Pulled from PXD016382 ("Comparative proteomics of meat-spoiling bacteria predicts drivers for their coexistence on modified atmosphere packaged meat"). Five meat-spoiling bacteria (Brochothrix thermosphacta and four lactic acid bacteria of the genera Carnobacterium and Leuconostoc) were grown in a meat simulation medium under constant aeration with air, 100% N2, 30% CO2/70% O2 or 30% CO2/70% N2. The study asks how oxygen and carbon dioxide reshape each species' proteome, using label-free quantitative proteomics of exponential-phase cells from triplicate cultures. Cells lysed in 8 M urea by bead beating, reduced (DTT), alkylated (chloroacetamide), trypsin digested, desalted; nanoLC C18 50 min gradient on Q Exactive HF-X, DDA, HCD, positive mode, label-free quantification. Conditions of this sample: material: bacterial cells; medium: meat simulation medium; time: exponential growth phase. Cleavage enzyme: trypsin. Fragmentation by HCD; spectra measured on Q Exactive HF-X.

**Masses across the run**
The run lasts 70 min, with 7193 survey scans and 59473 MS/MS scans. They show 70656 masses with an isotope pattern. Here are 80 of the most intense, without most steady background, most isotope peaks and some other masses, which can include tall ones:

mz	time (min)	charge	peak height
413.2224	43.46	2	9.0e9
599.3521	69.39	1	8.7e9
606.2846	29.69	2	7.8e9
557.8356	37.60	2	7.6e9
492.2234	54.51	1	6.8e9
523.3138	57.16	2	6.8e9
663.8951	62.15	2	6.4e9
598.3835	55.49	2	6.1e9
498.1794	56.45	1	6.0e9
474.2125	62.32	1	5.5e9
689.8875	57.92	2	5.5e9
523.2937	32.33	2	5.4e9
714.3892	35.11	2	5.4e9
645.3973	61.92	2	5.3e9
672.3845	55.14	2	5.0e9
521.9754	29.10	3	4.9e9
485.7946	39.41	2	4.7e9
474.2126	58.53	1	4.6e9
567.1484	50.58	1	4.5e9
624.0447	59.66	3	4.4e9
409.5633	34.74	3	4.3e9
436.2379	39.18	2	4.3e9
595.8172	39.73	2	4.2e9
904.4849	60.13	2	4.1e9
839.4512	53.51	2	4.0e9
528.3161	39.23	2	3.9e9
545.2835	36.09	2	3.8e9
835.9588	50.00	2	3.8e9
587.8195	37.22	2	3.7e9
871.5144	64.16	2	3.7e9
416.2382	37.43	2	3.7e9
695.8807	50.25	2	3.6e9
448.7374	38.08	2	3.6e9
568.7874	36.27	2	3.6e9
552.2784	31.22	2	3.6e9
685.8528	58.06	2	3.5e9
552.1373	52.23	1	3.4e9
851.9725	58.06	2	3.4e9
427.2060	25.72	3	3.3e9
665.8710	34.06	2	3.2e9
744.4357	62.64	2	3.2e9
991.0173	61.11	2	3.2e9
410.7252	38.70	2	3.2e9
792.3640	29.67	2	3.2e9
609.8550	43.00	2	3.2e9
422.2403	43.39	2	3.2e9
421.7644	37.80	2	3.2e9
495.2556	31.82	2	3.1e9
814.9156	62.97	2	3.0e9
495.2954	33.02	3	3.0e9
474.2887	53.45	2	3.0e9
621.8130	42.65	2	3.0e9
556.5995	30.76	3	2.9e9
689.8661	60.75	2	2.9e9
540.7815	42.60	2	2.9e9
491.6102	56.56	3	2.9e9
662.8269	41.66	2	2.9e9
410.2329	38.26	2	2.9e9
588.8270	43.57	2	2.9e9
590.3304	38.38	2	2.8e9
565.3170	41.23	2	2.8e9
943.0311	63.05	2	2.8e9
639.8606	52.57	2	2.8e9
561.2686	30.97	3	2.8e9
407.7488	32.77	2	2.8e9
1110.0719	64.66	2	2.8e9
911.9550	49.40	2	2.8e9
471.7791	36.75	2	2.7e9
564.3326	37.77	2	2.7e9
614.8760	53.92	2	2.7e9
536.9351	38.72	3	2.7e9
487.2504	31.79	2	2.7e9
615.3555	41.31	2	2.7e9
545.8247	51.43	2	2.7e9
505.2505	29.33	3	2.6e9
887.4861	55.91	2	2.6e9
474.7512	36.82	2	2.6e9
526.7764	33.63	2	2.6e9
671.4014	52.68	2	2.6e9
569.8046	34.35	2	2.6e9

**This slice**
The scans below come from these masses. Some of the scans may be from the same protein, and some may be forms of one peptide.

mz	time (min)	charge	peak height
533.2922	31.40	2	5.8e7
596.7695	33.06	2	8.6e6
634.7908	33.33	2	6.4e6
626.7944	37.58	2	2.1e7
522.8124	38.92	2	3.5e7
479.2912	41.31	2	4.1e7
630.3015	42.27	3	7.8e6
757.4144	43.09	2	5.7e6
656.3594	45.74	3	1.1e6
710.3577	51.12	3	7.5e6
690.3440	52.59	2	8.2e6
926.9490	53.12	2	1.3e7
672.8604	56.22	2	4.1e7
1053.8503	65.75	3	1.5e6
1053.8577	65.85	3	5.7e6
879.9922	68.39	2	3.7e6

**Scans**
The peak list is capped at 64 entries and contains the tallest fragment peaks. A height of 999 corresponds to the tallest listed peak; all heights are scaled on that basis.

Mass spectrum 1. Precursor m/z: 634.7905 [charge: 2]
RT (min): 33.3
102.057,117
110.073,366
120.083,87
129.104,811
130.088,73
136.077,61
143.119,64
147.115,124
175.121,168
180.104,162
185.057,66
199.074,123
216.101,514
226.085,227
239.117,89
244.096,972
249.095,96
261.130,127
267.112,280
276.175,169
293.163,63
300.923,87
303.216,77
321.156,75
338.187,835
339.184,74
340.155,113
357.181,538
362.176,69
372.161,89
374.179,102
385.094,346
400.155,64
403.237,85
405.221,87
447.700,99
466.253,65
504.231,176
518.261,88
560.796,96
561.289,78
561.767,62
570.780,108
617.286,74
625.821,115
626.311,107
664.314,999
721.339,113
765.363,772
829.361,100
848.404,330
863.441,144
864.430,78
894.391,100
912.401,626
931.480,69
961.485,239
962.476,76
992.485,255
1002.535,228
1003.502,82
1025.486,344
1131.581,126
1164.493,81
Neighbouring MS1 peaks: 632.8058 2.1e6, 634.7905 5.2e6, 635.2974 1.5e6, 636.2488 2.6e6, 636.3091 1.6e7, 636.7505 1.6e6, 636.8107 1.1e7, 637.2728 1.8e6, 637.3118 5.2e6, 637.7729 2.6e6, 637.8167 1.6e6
Candidate peptides: {"NELM[Oxidation]TPNDYR": 0.99}
Protein: ATP-dependent DNA helicase (pcrA, A0A7Z8D0C1)
Fragment annotation:
175.121  y1
338.187  y2
664.314  y5
765.363  y6
912.401  y7
1025.486  y8
244.096  b2
357.181  b3
321.156  y2-NH3
374.179  y6-H2O 2+
848.404  y7-CH4SO
894.391  y7-H2O
447.700  y7-H2O 2+
961.485  y8-CH4SO
226.085  b2-H2O
340.155  b3-NH3
216.101  a2
249.095  internal M[Oxidation]T
261.130  internal LM[Oxidation]
102.057  immonium E
136.077  immonium Y

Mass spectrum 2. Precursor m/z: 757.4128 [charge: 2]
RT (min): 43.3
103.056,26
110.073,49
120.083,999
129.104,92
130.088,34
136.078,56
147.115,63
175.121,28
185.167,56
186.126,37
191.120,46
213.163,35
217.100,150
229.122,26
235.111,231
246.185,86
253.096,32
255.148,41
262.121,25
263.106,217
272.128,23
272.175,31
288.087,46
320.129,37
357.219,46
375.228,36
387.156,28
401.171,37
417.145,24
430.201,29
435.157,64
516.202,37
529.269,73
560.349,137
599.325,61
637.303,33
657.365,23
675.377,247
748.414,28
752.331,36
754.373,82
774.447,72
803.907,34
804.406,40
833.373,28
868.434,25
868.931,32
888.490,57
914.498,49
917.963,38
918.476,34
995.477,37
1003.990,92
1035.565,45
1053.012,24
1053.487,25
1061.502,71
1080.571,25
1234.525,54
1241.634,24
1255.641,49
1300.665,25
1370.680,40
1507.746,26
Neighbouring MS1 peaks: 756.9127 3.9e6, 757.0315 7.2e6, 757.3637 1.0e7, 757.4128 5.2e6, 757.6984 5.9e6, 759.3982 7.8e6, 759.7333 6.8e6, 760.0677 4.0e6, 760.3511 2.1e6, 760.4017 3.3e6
Candidate peptides: {"VLRDDLLNGMNPR with an M+1 precursor": 0.50}
Protein: ATP-dependent DNA helicase (pcrA, A0A7Z8D0C1), if the peptide is right
Fragment annotation:
175.121  y1
272.175  y2
914.498  y8
1300.665  y11
213.163  b2
599.325  b5
1241.634  b11
255.148  y2-NH3
185.167  a2

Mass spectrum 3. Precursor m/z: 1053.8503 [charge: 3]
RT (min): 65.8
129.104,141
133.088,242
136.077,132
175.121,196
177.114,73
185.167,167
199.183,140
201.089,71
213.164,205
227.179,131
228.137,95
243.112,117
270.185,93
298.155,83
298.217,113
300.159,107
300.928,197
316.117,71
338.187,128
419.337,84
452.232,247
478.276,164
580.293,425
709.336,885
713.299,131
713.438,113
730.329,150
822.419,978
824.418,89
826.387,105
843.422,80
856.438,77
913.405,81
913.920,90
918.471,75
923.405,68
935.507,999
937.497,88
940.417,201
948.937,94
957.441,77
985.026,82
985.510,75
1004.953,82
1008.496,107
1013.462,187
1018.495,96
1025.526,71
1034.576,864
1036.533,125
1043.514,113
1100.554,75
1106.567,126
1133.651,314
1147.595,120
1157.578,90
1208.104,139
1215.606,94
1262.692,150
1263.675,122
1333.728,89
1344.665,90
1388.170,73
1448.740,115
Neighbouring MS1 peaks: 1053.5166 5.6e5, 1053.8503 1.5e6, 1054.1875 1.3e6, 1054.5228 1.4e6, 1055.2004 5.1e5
Candidate peptides: {"GANMENILNFEKDYADAEVVLLEQNYR with an M+1 precursor": 0.40, "GANMENILN[Deamidated]FEKDYADAEVVLLEQNYR": 0.35}
Protein: ATP-dependent DNA helicase (pcrA, A0A7Z8D0C1), if the peptide is right
Fragment annotation (best match):
175.121  y1
338.187  y2
452.232  y3
580.293  y4
709.336  y5
822.419  y6
935.507  y7
1034.576  y8
1133.651  y9
1262.692  y10
1333.728  y11
243.112  b3
730.329  b7
948.937  b17 2+
1013.462  b18 2+
713.299  b7-NH3
826.387  b8-NH3
1004.953  b18-NH3 2+
185.167  internal VL-CO
199.183  internal IL-CO
201.089  internal AE
213.164  internal VL
227.179  internal IL
228.137  internal NI
300.159  internal AEV
316.117  internal DAE
136.077  immonium Y

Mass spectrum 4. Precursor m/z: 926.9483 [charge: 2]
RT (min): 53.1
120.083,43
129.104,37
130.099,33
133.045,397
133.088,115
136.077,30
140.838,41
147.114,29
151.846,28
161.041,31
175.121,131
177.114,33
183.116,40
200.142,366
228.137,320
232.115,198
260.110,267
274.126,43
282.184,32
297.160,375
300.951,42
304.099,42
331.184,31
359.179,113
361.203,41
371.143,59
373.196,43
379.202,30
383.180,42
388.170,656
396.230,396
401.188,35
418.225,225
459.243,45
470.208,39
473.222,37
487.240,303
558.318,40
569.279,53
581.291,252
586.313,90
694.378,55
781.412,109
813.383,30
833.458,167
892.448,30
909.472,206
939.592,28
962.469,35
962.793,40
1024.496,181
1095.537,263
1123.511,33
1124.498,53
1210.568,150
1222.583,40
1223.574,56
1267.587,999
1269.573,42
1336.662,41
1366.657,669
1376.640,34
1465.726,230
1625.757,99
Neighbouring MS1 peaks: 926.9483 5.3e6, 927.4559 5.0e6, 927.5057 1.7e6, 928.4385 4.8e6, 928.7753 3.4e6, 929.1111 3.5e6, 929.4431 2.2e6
Candidate peptides: {"NLC[Carbamidomethyl]VVGDADQSIYGWR": 0.99}
Protein: ATP-dependent DNA helicase (pcrA, A0A7Z8D0C1)
Fragment annotation:
175.121  y1
361.203  y2
418.225  y3
581.291  y4
694.378  y5
781.412  y6
909.472  y7
1024.496  y8
1095.537  y9
1210.568  y10
1267.587  y11
1366.657  y12
1465.726  y13
1625.757  y14
813.383  y14 2+
228.137  b2
388.170  b3
487.240  b4
586.313  b5
892.448  y7-NH3
371.143  b3-NH3
569.279  b5-NH3
200.142  a2
459.243  a4
558.318  a5
232.115  internal C[Carbamidomethyl]V-CO
260.110  internal C[Carbamidomethyl]V
274.126  internal LC[Carbamidomethyl]
359.179  internal C[Carbamidomethyl]VV
373.196  internal LC[Carbamidomethyl]V
133.045  immonium C(cam)
136.077  immonium Y

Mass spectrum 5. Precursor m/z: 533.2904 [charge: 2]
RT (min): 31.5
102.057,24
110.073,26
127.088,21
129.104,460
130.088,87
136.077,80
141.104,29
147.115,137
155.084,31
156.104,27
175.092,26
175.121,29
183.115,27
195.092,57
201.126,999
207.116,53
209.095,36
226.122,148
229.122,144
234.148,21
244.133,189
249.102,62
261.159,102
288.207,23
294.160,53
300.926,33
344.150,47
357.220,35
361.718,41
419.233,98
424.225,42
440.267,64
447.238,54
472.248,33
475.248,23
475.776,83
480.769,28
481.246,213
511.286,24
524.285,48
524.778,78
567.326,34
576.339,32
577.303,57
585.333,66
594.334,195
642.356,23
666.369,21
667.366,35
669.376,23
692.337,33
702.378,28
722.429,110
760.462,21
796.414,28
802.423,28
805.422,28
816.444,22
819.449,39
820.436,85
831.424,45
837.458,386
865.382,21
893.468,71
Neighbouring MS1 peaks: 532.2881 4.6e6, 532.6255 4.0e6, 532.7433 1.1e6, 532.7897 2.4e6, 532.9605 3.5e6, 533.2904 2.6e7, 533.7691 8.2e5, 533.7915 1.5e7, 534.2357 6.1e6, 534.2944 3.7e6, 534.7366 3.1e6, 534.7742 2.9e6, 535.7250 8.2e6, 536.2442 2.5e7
Candidate peptides: {"DIDKIGYNK": 0.99}
Protein: ATP-dependent DNA helicase (pcrA, A0A7Z8D0C1)
Fragment annotation:
147.115  y1
261.159  y2
424.225  y3
481.246  y4
594.334  y5
722.429  y6
361.718  y6 2+
837.458  y7
419.233  y7 2+
475.776  y8 2+
229.122  b2
344.150  b3
472.248  b4
585.333  b5
642.356  b6
805.422  b7
129.104  y1-H2O
130.088  y1-NH3
244.133  y2-NH3
577.303  y5-NH3
819.449  y7-H2O
820.436  y7-NH3
567.326  b5-H2O
201.126  a2
524.285  precursor-H2O 2+
524.778  precursor-NH3 2+
357.220  internal IDK
136.077  immonium Y

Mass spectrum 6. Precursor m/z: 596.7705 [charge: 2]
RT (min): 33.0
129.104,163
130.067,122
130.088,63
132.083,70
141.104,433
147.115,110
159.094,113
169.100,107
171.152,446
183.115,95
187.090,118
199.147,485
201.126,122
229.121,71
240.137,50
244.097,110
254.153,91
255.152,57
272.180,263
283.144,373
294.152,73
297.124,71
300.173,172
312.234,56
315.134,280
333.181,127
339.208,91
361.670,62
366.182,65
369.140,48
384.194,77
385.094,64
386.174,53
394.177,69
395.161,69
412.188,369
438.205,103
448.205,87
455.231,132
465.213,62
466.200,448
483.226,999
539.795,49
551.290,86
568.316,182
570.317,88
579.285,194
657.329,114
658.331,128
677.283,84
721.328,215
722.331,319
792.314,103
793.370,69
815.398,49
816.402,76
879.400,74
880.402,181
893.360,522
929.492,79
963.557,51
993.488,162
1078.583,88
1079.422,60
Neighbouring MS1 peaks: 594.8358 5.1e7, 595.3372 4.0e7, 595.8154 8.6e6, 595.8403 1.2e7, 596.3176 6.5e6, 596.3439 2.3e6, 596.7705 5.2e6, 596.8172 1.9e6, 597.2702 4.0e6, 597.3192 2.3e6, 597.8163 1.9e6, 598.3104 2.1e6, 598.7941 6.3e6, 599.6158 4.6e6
Candidate peptides: {"LWTDNDDGEK": 0.99}
Protein: ATP-dependent DNA helicase (pcrA, A0A7Z8D0C1)
Fragment annotation:
147.115  y1
333.181  y3
448.205  y4
677.283  y6
792.314  y7
893.360  y8
300.173  b2
129.104  y1-H2O
130.088  y1-NH3
272.180  a2
159.094  immonium W
Probable second peptide in the scan: VVISAPASGDM[Oxidation]K (2+), giving b2 199.147, y2 294.152, b3 312.234, y4 466.200, y7 721.328, y9 879.400

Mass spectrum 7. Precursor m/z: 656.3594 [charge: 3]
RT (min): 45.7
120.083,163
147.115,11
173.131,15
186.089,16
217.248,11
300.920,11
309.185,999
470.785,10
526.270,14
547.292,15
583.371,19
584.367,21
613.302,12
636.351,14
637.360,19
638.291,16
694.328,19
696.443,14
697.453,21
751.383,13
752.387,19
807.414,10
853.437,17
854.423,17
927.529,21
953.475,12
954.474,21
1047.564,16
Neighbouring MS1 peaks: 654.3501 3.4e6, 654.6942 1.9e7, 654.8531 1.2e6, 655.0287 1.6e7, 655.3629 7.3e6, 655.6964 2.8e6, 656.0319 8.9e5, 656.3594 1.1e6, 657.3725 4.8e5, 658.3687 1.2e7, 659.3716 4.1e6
Candidate peptides: {"EAVIHTEGPLLIM[Oxidation]AGAGSGK": 0.90}
Protein: ATP-dependent DNA helicase (pcrA, A0A7Z8D0C1)
Fragment annotation:
147.115  y1
547.292  y7
694.328  y8
807.414  y9
1047.564  b10

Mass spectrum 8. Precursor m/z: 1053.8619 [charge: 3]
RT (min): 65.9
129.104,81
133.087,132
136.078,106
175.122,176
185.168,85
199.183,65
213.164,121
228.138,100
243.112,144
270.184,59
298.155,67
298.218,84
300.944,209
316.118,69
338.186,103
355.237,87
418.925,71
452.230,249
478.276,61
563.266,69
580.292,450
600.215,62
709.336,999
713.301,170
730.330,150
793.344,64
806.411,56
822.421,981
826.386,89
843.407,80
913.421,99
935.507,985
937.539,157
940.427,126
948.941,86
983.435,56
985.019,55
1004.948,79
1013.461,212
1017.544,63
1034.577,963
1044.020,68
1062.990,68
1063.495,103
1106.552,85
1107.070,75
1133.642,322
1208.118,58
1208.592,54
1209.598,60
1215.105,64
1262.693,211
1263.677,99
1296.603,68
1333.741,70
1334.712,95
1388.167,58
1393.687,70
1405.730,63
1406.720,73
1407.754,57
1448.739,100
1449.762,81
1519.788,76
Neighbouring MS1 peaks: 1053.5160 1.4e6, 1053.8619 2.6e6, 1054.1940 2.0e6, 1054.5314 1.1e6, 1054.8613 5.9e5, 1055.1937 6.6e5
Candidate peptides: {"GANMENILNFEKDYADAEVVLLEQNYR with an M+1 precursor": 0.99}
Protein: ATP-dependent DNA helicase (pcrA, A0A7Z8D0C1)
Fragment annotation:
175.122  y1
338.186  y2
452.230  y3
580.292  y4
709.336  y5
822.421  y6
935.507  y7
1034.577  y8
1133.642  y9
1262.693  y10
1333.741  y11
1448.739  y12
1519.788  y13
1215.105  y20 2+
243.112  b3
730.330  b7
843.407  b8
913.421  b16 2+
948.941  b17 2+
1013.461  b18 2+
1062.990  b19 2+
563.266  y4-NH3
1017.544  y8-NH3
600.215  b6-NH3
713.301  b7-NH3
826.386  b8-NH3
940.427  b9-NH3
1004.948  b18-NH3 2+
185.168  internal VL-CO
213.164  internal VL
228.138  internal NI
316.118  internal DAE
136.078  immonium Y
1063.495  b19 2+ iso1

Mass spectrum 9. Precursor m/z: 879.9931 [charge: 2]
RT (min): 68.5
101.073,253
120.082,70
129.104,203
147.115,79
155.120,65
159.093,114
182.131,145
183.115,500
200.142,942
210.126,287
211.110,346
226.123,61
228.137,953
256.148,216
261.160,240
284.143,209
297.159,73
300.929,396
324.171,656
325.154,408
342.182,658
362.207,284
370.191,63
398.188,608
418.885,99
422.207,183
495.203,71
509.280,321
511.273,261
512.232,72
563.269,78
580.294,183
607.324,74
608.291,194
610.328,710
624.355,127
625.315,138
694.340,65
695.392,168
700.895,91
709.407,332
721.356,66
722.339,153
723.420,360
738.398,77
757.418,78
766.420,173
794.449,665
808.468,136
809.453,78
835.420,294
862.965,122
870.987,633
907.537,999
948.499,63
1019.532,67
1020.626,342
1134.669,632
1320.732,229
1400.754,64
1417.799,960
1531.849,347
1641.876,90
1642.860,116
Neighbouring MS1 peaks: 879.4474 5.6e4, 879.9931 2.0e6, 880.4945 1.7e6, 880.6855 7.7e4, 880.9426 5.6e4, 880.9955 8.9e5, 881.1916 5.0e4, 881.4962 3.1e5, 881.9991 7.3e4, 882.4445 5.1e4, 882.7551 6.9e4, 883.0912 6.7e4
Candidate peptides: {"QVNPWNILAITFTNK": 0.99}
Protein: ATP-dependent DNA helicase (pcrA, A0A7Z8D0C1)
Fragment annotation:
147.115  y1
261.160  y2
362.207  y3
509.280  y4
610.328  y5
723.420  y6
794.449  y7
907.537  y8
1020.626  y9
1134.669  y10
1320.732  y11
1417.799  y12
709.407  y12 2+
1531.849  y13
766.420  y13 2+
228.137  b2
342.182  b3
625.315  b5
129.104  y1-H2O
1400.754  y12-NH3
700.895  y12-NH3 2+
757.418  y13-H2O 2+
210.126  b2-H2O
211.110  b2-NH3
324.171  b3-H2O
325.154  b3-NH3
422.207  b4-NH3
608.291  b5-NH3
721.356  b6-H2O
722.339  b6-NH3
835.420  b7-NH3
948.499  b8-NH3
1019.532  b9-NH3
101.073  a1
200.142  a2
870.987  precursor-H2O 2+
256.148  internal PW-CO
284.143  internal PW
398.188  internal NPW
511.273  internal PWNI
512.232  internal NPWN
624.355  internal PWNIL
120.082  immonium F
159.093  immonium W

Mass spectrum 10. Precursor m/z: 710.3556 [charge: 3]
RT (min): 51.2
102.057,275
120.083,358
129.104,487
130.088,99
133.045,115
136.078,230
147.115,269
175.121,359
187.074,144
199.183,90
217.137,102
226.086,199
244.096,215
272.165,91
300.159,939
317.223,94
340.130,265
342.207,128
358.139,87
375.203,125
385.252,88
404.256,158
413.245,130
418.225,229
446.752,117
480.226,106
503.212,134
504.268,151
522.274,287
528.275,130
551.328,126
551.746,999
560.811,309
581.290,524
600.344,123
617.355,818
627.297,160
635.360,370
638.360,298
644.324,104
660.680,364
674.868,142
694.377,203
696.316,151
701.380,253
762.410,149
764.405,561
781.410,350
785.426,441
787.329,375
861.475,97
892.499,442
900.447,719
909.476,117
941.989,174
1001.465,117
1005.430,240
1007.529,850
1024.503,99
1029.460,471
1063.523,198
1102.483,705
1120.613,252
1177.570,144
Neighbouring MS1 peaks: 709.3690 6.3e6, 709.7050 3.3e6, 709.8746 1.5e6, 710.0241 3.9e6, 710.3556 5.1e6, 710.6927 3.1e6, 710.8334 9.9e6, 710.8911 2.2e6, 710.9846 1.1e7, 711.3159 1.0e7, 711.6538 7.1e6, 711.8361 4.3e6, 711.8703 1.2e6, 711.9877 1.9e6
Candidate peptides: {"FKNLC[Carbamidomethyl]VVGDADQSIYGWR with an M+1 precursor": 0.90}
Protein: a variant or close relative of ATP-dependent DNA helicase (pcrA, A0A7Z8D0C1)
Fragment annotation:
175.121  y1
418.225  y3
581.290  y4
694.377  y5
781.410  y6
909.476  y7
1024.503  y8
762.410  b6
861.475  b7
120.083  immonium F
133.045  immonium C(cam)
136.078  immonium Y

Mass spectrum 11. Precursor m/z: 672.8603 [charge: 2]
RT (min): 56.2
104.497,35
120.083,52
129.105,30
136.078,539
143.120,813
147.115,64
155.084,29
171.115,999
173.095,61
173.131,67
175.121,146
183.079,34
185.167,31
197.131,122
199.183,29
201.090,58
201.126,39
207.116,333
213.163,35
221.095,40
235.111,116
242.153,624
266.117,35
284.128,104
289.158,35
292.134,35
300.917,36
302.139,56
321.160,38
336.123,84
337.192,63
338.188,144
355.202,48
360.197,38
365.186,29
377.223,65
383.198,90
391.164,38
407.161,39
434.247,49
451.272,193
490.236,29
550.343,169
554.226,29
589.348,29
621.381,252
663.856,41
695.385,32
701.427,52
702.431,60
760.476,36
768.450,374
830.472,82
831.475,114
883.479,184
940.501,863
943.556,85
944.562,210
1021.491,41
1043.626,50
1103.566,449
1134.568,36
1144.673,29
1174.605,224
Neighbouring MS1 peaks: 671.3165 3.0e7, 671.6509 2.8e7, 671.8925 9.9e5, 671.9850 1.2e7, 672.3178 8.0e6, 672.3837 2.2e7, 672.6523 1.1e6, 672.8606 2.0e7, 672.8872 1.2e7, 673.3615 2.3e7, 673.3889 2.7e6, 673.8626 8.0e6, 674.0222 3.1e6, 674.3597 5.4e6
Candidate peptides: {"GLAYGDFAVLYR": 0.99}
Protein: ATP-dependent DNA helicase (pcrA, A0A7Z8D0C1)
Fragment annotation:
175.121  y1
338.188  y2
451.272  y3
550.343  y4
621.381  y5
768.450  y6
883.479  y7
940.501  y8
1103.566  y9
1174.605  y10
171.115  b2
242.153  b3
321.160  y2-NH3
434.247  y3-NH3
143.120  a2
663.856  precursor-H2O 2+
185.167  internal VL-CO
207.116  internal AY-CO
213.163  internal VL
221.095  internal YG
235.111  internal AY
292.134  internal AYG
336.123  internal YGD
391.164  internal GDFA
407.161  internal AYGD
120.083  immonium F
136.078  immonium Y
Probable second peptide in the scan: EATVLELNDLVK (2+), giving y1 147.115, b2 201.090, b3 302.139, y6 701.427, y7 830.472, y8 943.556

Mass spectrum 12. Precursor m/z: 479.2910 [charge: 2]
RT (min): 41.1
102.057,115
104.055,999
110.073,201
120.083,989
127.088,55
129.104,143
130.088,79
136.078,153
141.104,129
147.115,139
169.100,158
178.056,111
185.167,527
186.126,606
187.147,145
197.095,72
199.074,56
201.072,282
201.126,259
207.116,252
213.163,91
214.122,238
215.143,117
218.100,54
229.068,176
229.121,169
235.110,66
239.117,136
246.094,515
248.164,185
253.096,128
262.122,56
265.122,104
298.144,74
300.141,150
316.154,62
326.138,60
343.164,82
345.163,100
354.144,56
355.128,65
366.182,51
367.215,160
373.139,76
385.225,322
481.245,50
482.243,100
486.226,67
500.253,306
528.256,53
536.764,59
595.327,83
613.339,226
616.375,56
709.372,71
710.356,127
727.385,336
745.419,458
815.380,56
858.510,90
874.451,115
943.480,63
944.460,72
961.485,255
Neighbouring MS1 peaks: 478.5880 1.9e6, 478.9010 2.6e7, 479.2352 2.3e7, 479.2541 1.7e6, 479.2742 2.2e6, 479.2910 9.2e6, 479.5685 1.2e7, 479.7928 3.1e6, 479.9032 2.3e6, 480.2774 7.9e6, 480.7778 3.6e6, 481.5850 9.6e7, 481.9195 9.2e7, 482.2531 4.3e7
Candidate peptides: {"VIEENLLK": 0.98}
Protein: ATP-dependent DNA helicase (pcrA, A0A7Z8D0C1)
Fragment annotation:
147.115  y1
616.375  y5
745.419  y6
858.510  y7
213.163  b2
129.104  y1-H2O
130.088  y1-NH3
185.167  a2
102.057  immonium E
Probable second peptide in the scan: MNVESFNLDHTK (3+), giving b2 246.094, y2 248.164, b3 345.163, y3 385.225, y4 500.253, y5 613.339, y6 727.385, y7 874.451, y8 961.485

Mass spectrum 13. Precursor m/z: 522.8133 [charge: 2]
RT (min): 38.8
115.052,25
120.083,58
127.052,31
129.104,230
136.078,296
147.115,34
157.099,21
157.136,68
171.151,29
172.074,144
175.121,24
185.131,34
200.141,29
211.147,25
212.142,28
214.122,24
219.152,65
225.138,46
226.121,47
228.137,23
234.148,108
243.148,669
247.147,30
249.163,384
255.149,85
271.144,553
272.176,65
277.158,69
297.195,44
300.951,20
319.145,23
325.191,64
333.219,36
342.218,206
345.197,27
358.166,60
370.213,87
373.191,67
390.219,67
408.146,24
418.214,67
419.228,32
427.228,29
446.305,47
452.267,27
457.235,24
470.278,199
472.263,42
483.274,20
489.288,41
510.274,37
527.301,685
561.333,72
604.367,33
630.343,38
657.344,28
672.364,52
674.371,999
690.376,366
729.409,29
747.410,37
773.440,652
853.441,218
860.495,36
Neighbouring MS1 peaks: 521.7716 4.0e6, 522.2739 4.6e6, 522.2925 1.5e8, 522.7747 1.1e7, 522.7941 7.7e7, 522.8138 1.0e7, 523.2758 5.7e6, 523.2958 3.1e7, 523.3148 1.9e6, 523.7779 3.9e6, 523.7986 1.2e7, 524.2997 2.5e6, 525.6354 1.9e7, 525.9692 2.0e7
Candidate peptides: {"AILSQISNAK": 0.25}
Protein: ATP-dependent DNA helicase (pcrA, A0A7Z8D0C1), if the peptide is right
Fragment annotation:
147.115  y1
419.228  y4
747.410  y7
860.495  y8
185.131  b2
129.104  y1-H2O
200.141  y2-H2O
157.136  a2
Probable second peptide in the scan: GGGVVFGPTPR (2+), giving b2 115.052, b3 172.074, y1 175.121, b4 271.144, y2 272.176, b5 370.213, y4 470.278, y5 527.301, y6 674.371, y7 773.440

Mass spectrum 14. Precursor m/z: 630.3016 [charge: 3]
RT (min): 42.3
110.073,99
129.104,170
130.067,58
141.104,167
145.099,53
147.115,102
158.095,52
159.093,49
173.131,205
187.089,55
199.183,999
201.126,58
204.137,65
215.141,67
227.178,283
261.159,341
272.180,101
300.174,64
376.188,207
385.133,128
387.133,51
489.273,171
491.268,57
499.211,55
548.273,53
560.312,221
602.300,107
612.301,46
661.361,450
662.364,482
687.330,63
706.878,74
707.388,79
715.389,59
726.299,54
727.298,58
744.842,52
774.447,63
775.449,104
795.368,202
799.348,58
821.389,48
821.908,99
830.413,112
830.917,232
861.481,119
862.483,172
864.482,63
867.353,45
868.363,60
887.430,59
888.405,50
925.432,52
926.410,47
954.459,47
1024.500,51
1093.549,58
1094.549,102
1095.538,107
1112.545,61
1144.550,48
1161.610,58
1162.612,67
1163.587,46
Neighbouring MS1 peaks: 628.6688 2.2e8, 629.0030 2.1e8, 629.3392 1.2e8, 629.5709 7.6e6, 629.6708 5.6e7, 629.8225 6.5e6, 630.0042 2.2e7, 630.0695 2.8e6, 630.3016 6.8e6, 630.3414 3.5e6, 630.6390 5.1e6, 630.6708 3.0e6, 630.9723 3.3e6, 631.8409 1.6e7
Candidate peptides: {"LWTDNDDGEKITYYR": 0.90}
Protein: ATP-dependent DNA helicase (pcrA, A0A7Z8D0C1)
Fragment annotation:
602.300  y4
715.389  y5
687.330  y11 2+
744.842  y12 2+
795.368  y13 2+
888.405  y14 2+
300.174  b2
158.095  y1-NH3
272.180  a2
159.093  immonium W

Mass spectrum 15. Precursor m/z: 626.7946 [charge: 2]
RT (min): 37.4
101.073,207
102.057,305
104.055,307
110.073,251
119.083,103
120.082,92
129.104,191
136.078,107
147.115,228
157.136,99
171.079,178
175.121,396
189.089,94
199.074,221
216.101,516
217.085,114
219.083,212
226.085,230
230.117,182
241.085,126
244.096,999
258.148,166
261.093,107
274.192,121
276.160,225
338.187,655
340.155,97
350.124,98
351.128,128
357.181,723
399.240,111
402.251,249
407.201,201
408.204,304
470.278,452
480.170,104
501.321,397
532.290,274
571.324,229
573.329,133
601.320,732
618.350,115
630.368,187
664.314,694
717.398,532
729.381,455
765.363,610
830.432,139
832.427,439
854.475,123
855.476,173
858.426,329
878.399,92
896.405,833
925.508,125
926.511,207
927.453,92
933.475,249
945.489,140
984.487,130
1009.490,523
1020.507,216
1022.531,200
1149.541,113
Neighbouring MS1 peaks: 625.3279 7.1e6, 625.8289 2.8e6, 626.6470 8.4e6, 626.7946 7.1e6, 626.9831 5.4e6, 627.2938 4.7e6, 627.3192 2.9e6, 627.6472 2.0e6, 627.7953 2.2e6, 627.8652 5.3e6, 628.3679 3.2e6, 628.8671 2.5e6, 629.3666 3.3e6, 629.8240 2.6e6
Relative to scan 1, the neutral mass is about 15.99 Da lighter. Recurring here: scan 1's b2, b3, y1, y2, y5 and y6. Moved by the same mass: scan 1's y7 to 896.405, y8 to 1009.490.
Candidate peptides: {"NELMTPNDYR": 0.99}
Protein: ATP-dependent DNA helicase (pcrA, A0A7Z8D0C1)
Fragment annotation:
175.121  y1
338.187  y2
664.314  y5
765.363  y6
896.405  y7
1009.490  y8
244.096  b2
357.181  b3
878.399  y7-H2O
226.085  b2-H2O
340.155  b3-NH3
216.101  a2
102.057  immonium E
104.055  immonium M
136.078  immonium Y
Probable second peptide in the scan: RLEAMQESTDSEVQVR (3+), giving y2 274.192, b3 399.240, y3 402.251, b4 470.278, y4 501.321, b5 601.320, y5 630.368, y6 717.398, b6 729.381, y7 832.427, b7 858.426, y8 933.475, y9 1020.507

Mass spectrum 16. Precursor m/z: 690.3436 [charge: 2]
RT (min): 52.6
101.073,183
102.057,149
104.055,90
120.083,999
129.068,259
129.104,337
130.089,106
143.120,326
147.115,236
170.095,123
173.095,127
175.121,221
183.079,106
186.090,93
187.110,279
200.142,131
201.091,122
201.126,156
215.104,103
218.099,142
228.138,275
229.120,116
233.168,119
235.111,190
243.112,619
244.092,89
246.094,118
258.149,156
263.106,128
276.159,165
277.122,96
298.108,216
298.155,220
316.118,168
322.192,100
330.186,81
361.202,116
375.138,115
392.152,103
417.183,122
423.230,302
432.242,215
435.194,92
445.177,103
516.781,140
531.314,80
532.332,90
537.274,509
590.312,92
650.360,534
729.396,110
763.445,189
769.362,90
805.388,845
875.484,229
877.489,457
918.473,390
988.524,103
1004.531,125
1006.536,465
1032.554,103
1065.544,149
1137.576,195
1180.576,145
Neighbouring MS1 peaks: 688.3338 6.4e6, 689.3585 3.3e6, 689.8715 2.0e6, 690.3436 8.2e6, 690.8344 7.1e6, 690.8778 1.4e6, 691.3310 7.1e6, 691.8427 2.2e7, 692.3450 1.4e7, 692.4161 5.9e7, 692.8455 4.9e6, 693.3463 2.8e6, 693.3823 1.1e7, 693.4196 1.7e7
Candidate peptides: {"GANMENILNFEK": 0.99}
Protein: ATP-dependent DNA helicase (pcrA, A0A7Z8D0C1)
Fragment annotation:
147.115  y1
276.159  y2
423.230  y3
537.274  y4
650.360  y5
763.445  y6
877.489  y7
1006.536  y8
1137.576  y9
129.068  b2
243.112  b3
129.104  y1-H2O
130.089  y1-NH3
258.149  y2-H2O
988.524  y8-H2O
101.073  a2
186.090  internal AN
200.142  internal NI-CO
218.099  internal NM-CO
228.138  internal NI
246.094  internal NM
277.122  internal FE
375.138  internal NME
102.057  immonium E
104.055  immonium M
120.083  immonium F
Probable second peptide in the scan: EADFINC[Carbamidomethyl]VAWR (2+), giving y1 175.121, b2 201.091, b3 316.118, y2 361.202, y3 432.242, y4 531.314, y6 805.388, y7 918.473, y8 1065.544, y9 1180.576

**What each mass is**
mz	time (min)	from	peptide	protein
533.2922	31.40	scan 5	DIDKIGYNK	pcrA
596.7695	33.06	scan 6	LWTDNDDGEK	pcrA
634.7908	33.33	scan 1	NELM[Oxidation]TPNDYR	pcrA
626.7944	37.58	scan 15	NELMTPNDYR	pcrA
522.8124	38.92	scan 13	AILSQISNAK (only a guess)	pcrA, if the peptide is right
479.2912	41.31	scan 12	VIEENLLK	pcrA
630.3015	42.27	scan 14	LWTDNDDGEKITYYR	pcrA
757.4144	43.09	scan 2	VLRDDLLNGMNPR with an M+1 precursor (uncertain)	pcrA, if the peptide is right
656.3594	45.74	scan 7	EAVIHTEGPLLIM[Oxidation]AGAGSGK	pcrA
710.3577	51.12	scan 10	FKNLC[Carbamidomethyl]VVGDADQSIYGWR with an M+1 precursor	a variant or close relative of pcrA
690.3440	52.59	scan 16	GANMENILNFEK	pcrA
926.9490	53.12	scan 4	NLC[Carbamidomethyl]VVGDADQSIYGWR	pcrA
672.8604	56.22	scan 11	GLAYGDFAVLYR	pcrA
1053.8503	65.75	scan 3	GANMENILNFEKDYADAEVVLLEQNYR with an M+1 precursor (only a guess)	pcrA, if the peptide is right
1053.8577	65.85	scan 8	GANMENILNFEKDYADAEVVLLEQNYR with an M+1 precursor	pcrA
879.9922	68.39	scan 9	QVNPWNILAITFTNK	pcrA

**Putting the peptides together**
- Scans 1, 4, 5, 6, 7, 8, 9, 10, 11, 12, 14, 15 and 16: 12 peptides of ATP-dependent DNA helicase (pcrA, A0A7Z8D0C1) or of its close relatives. Scans 2, 3 and 13 may belong here too.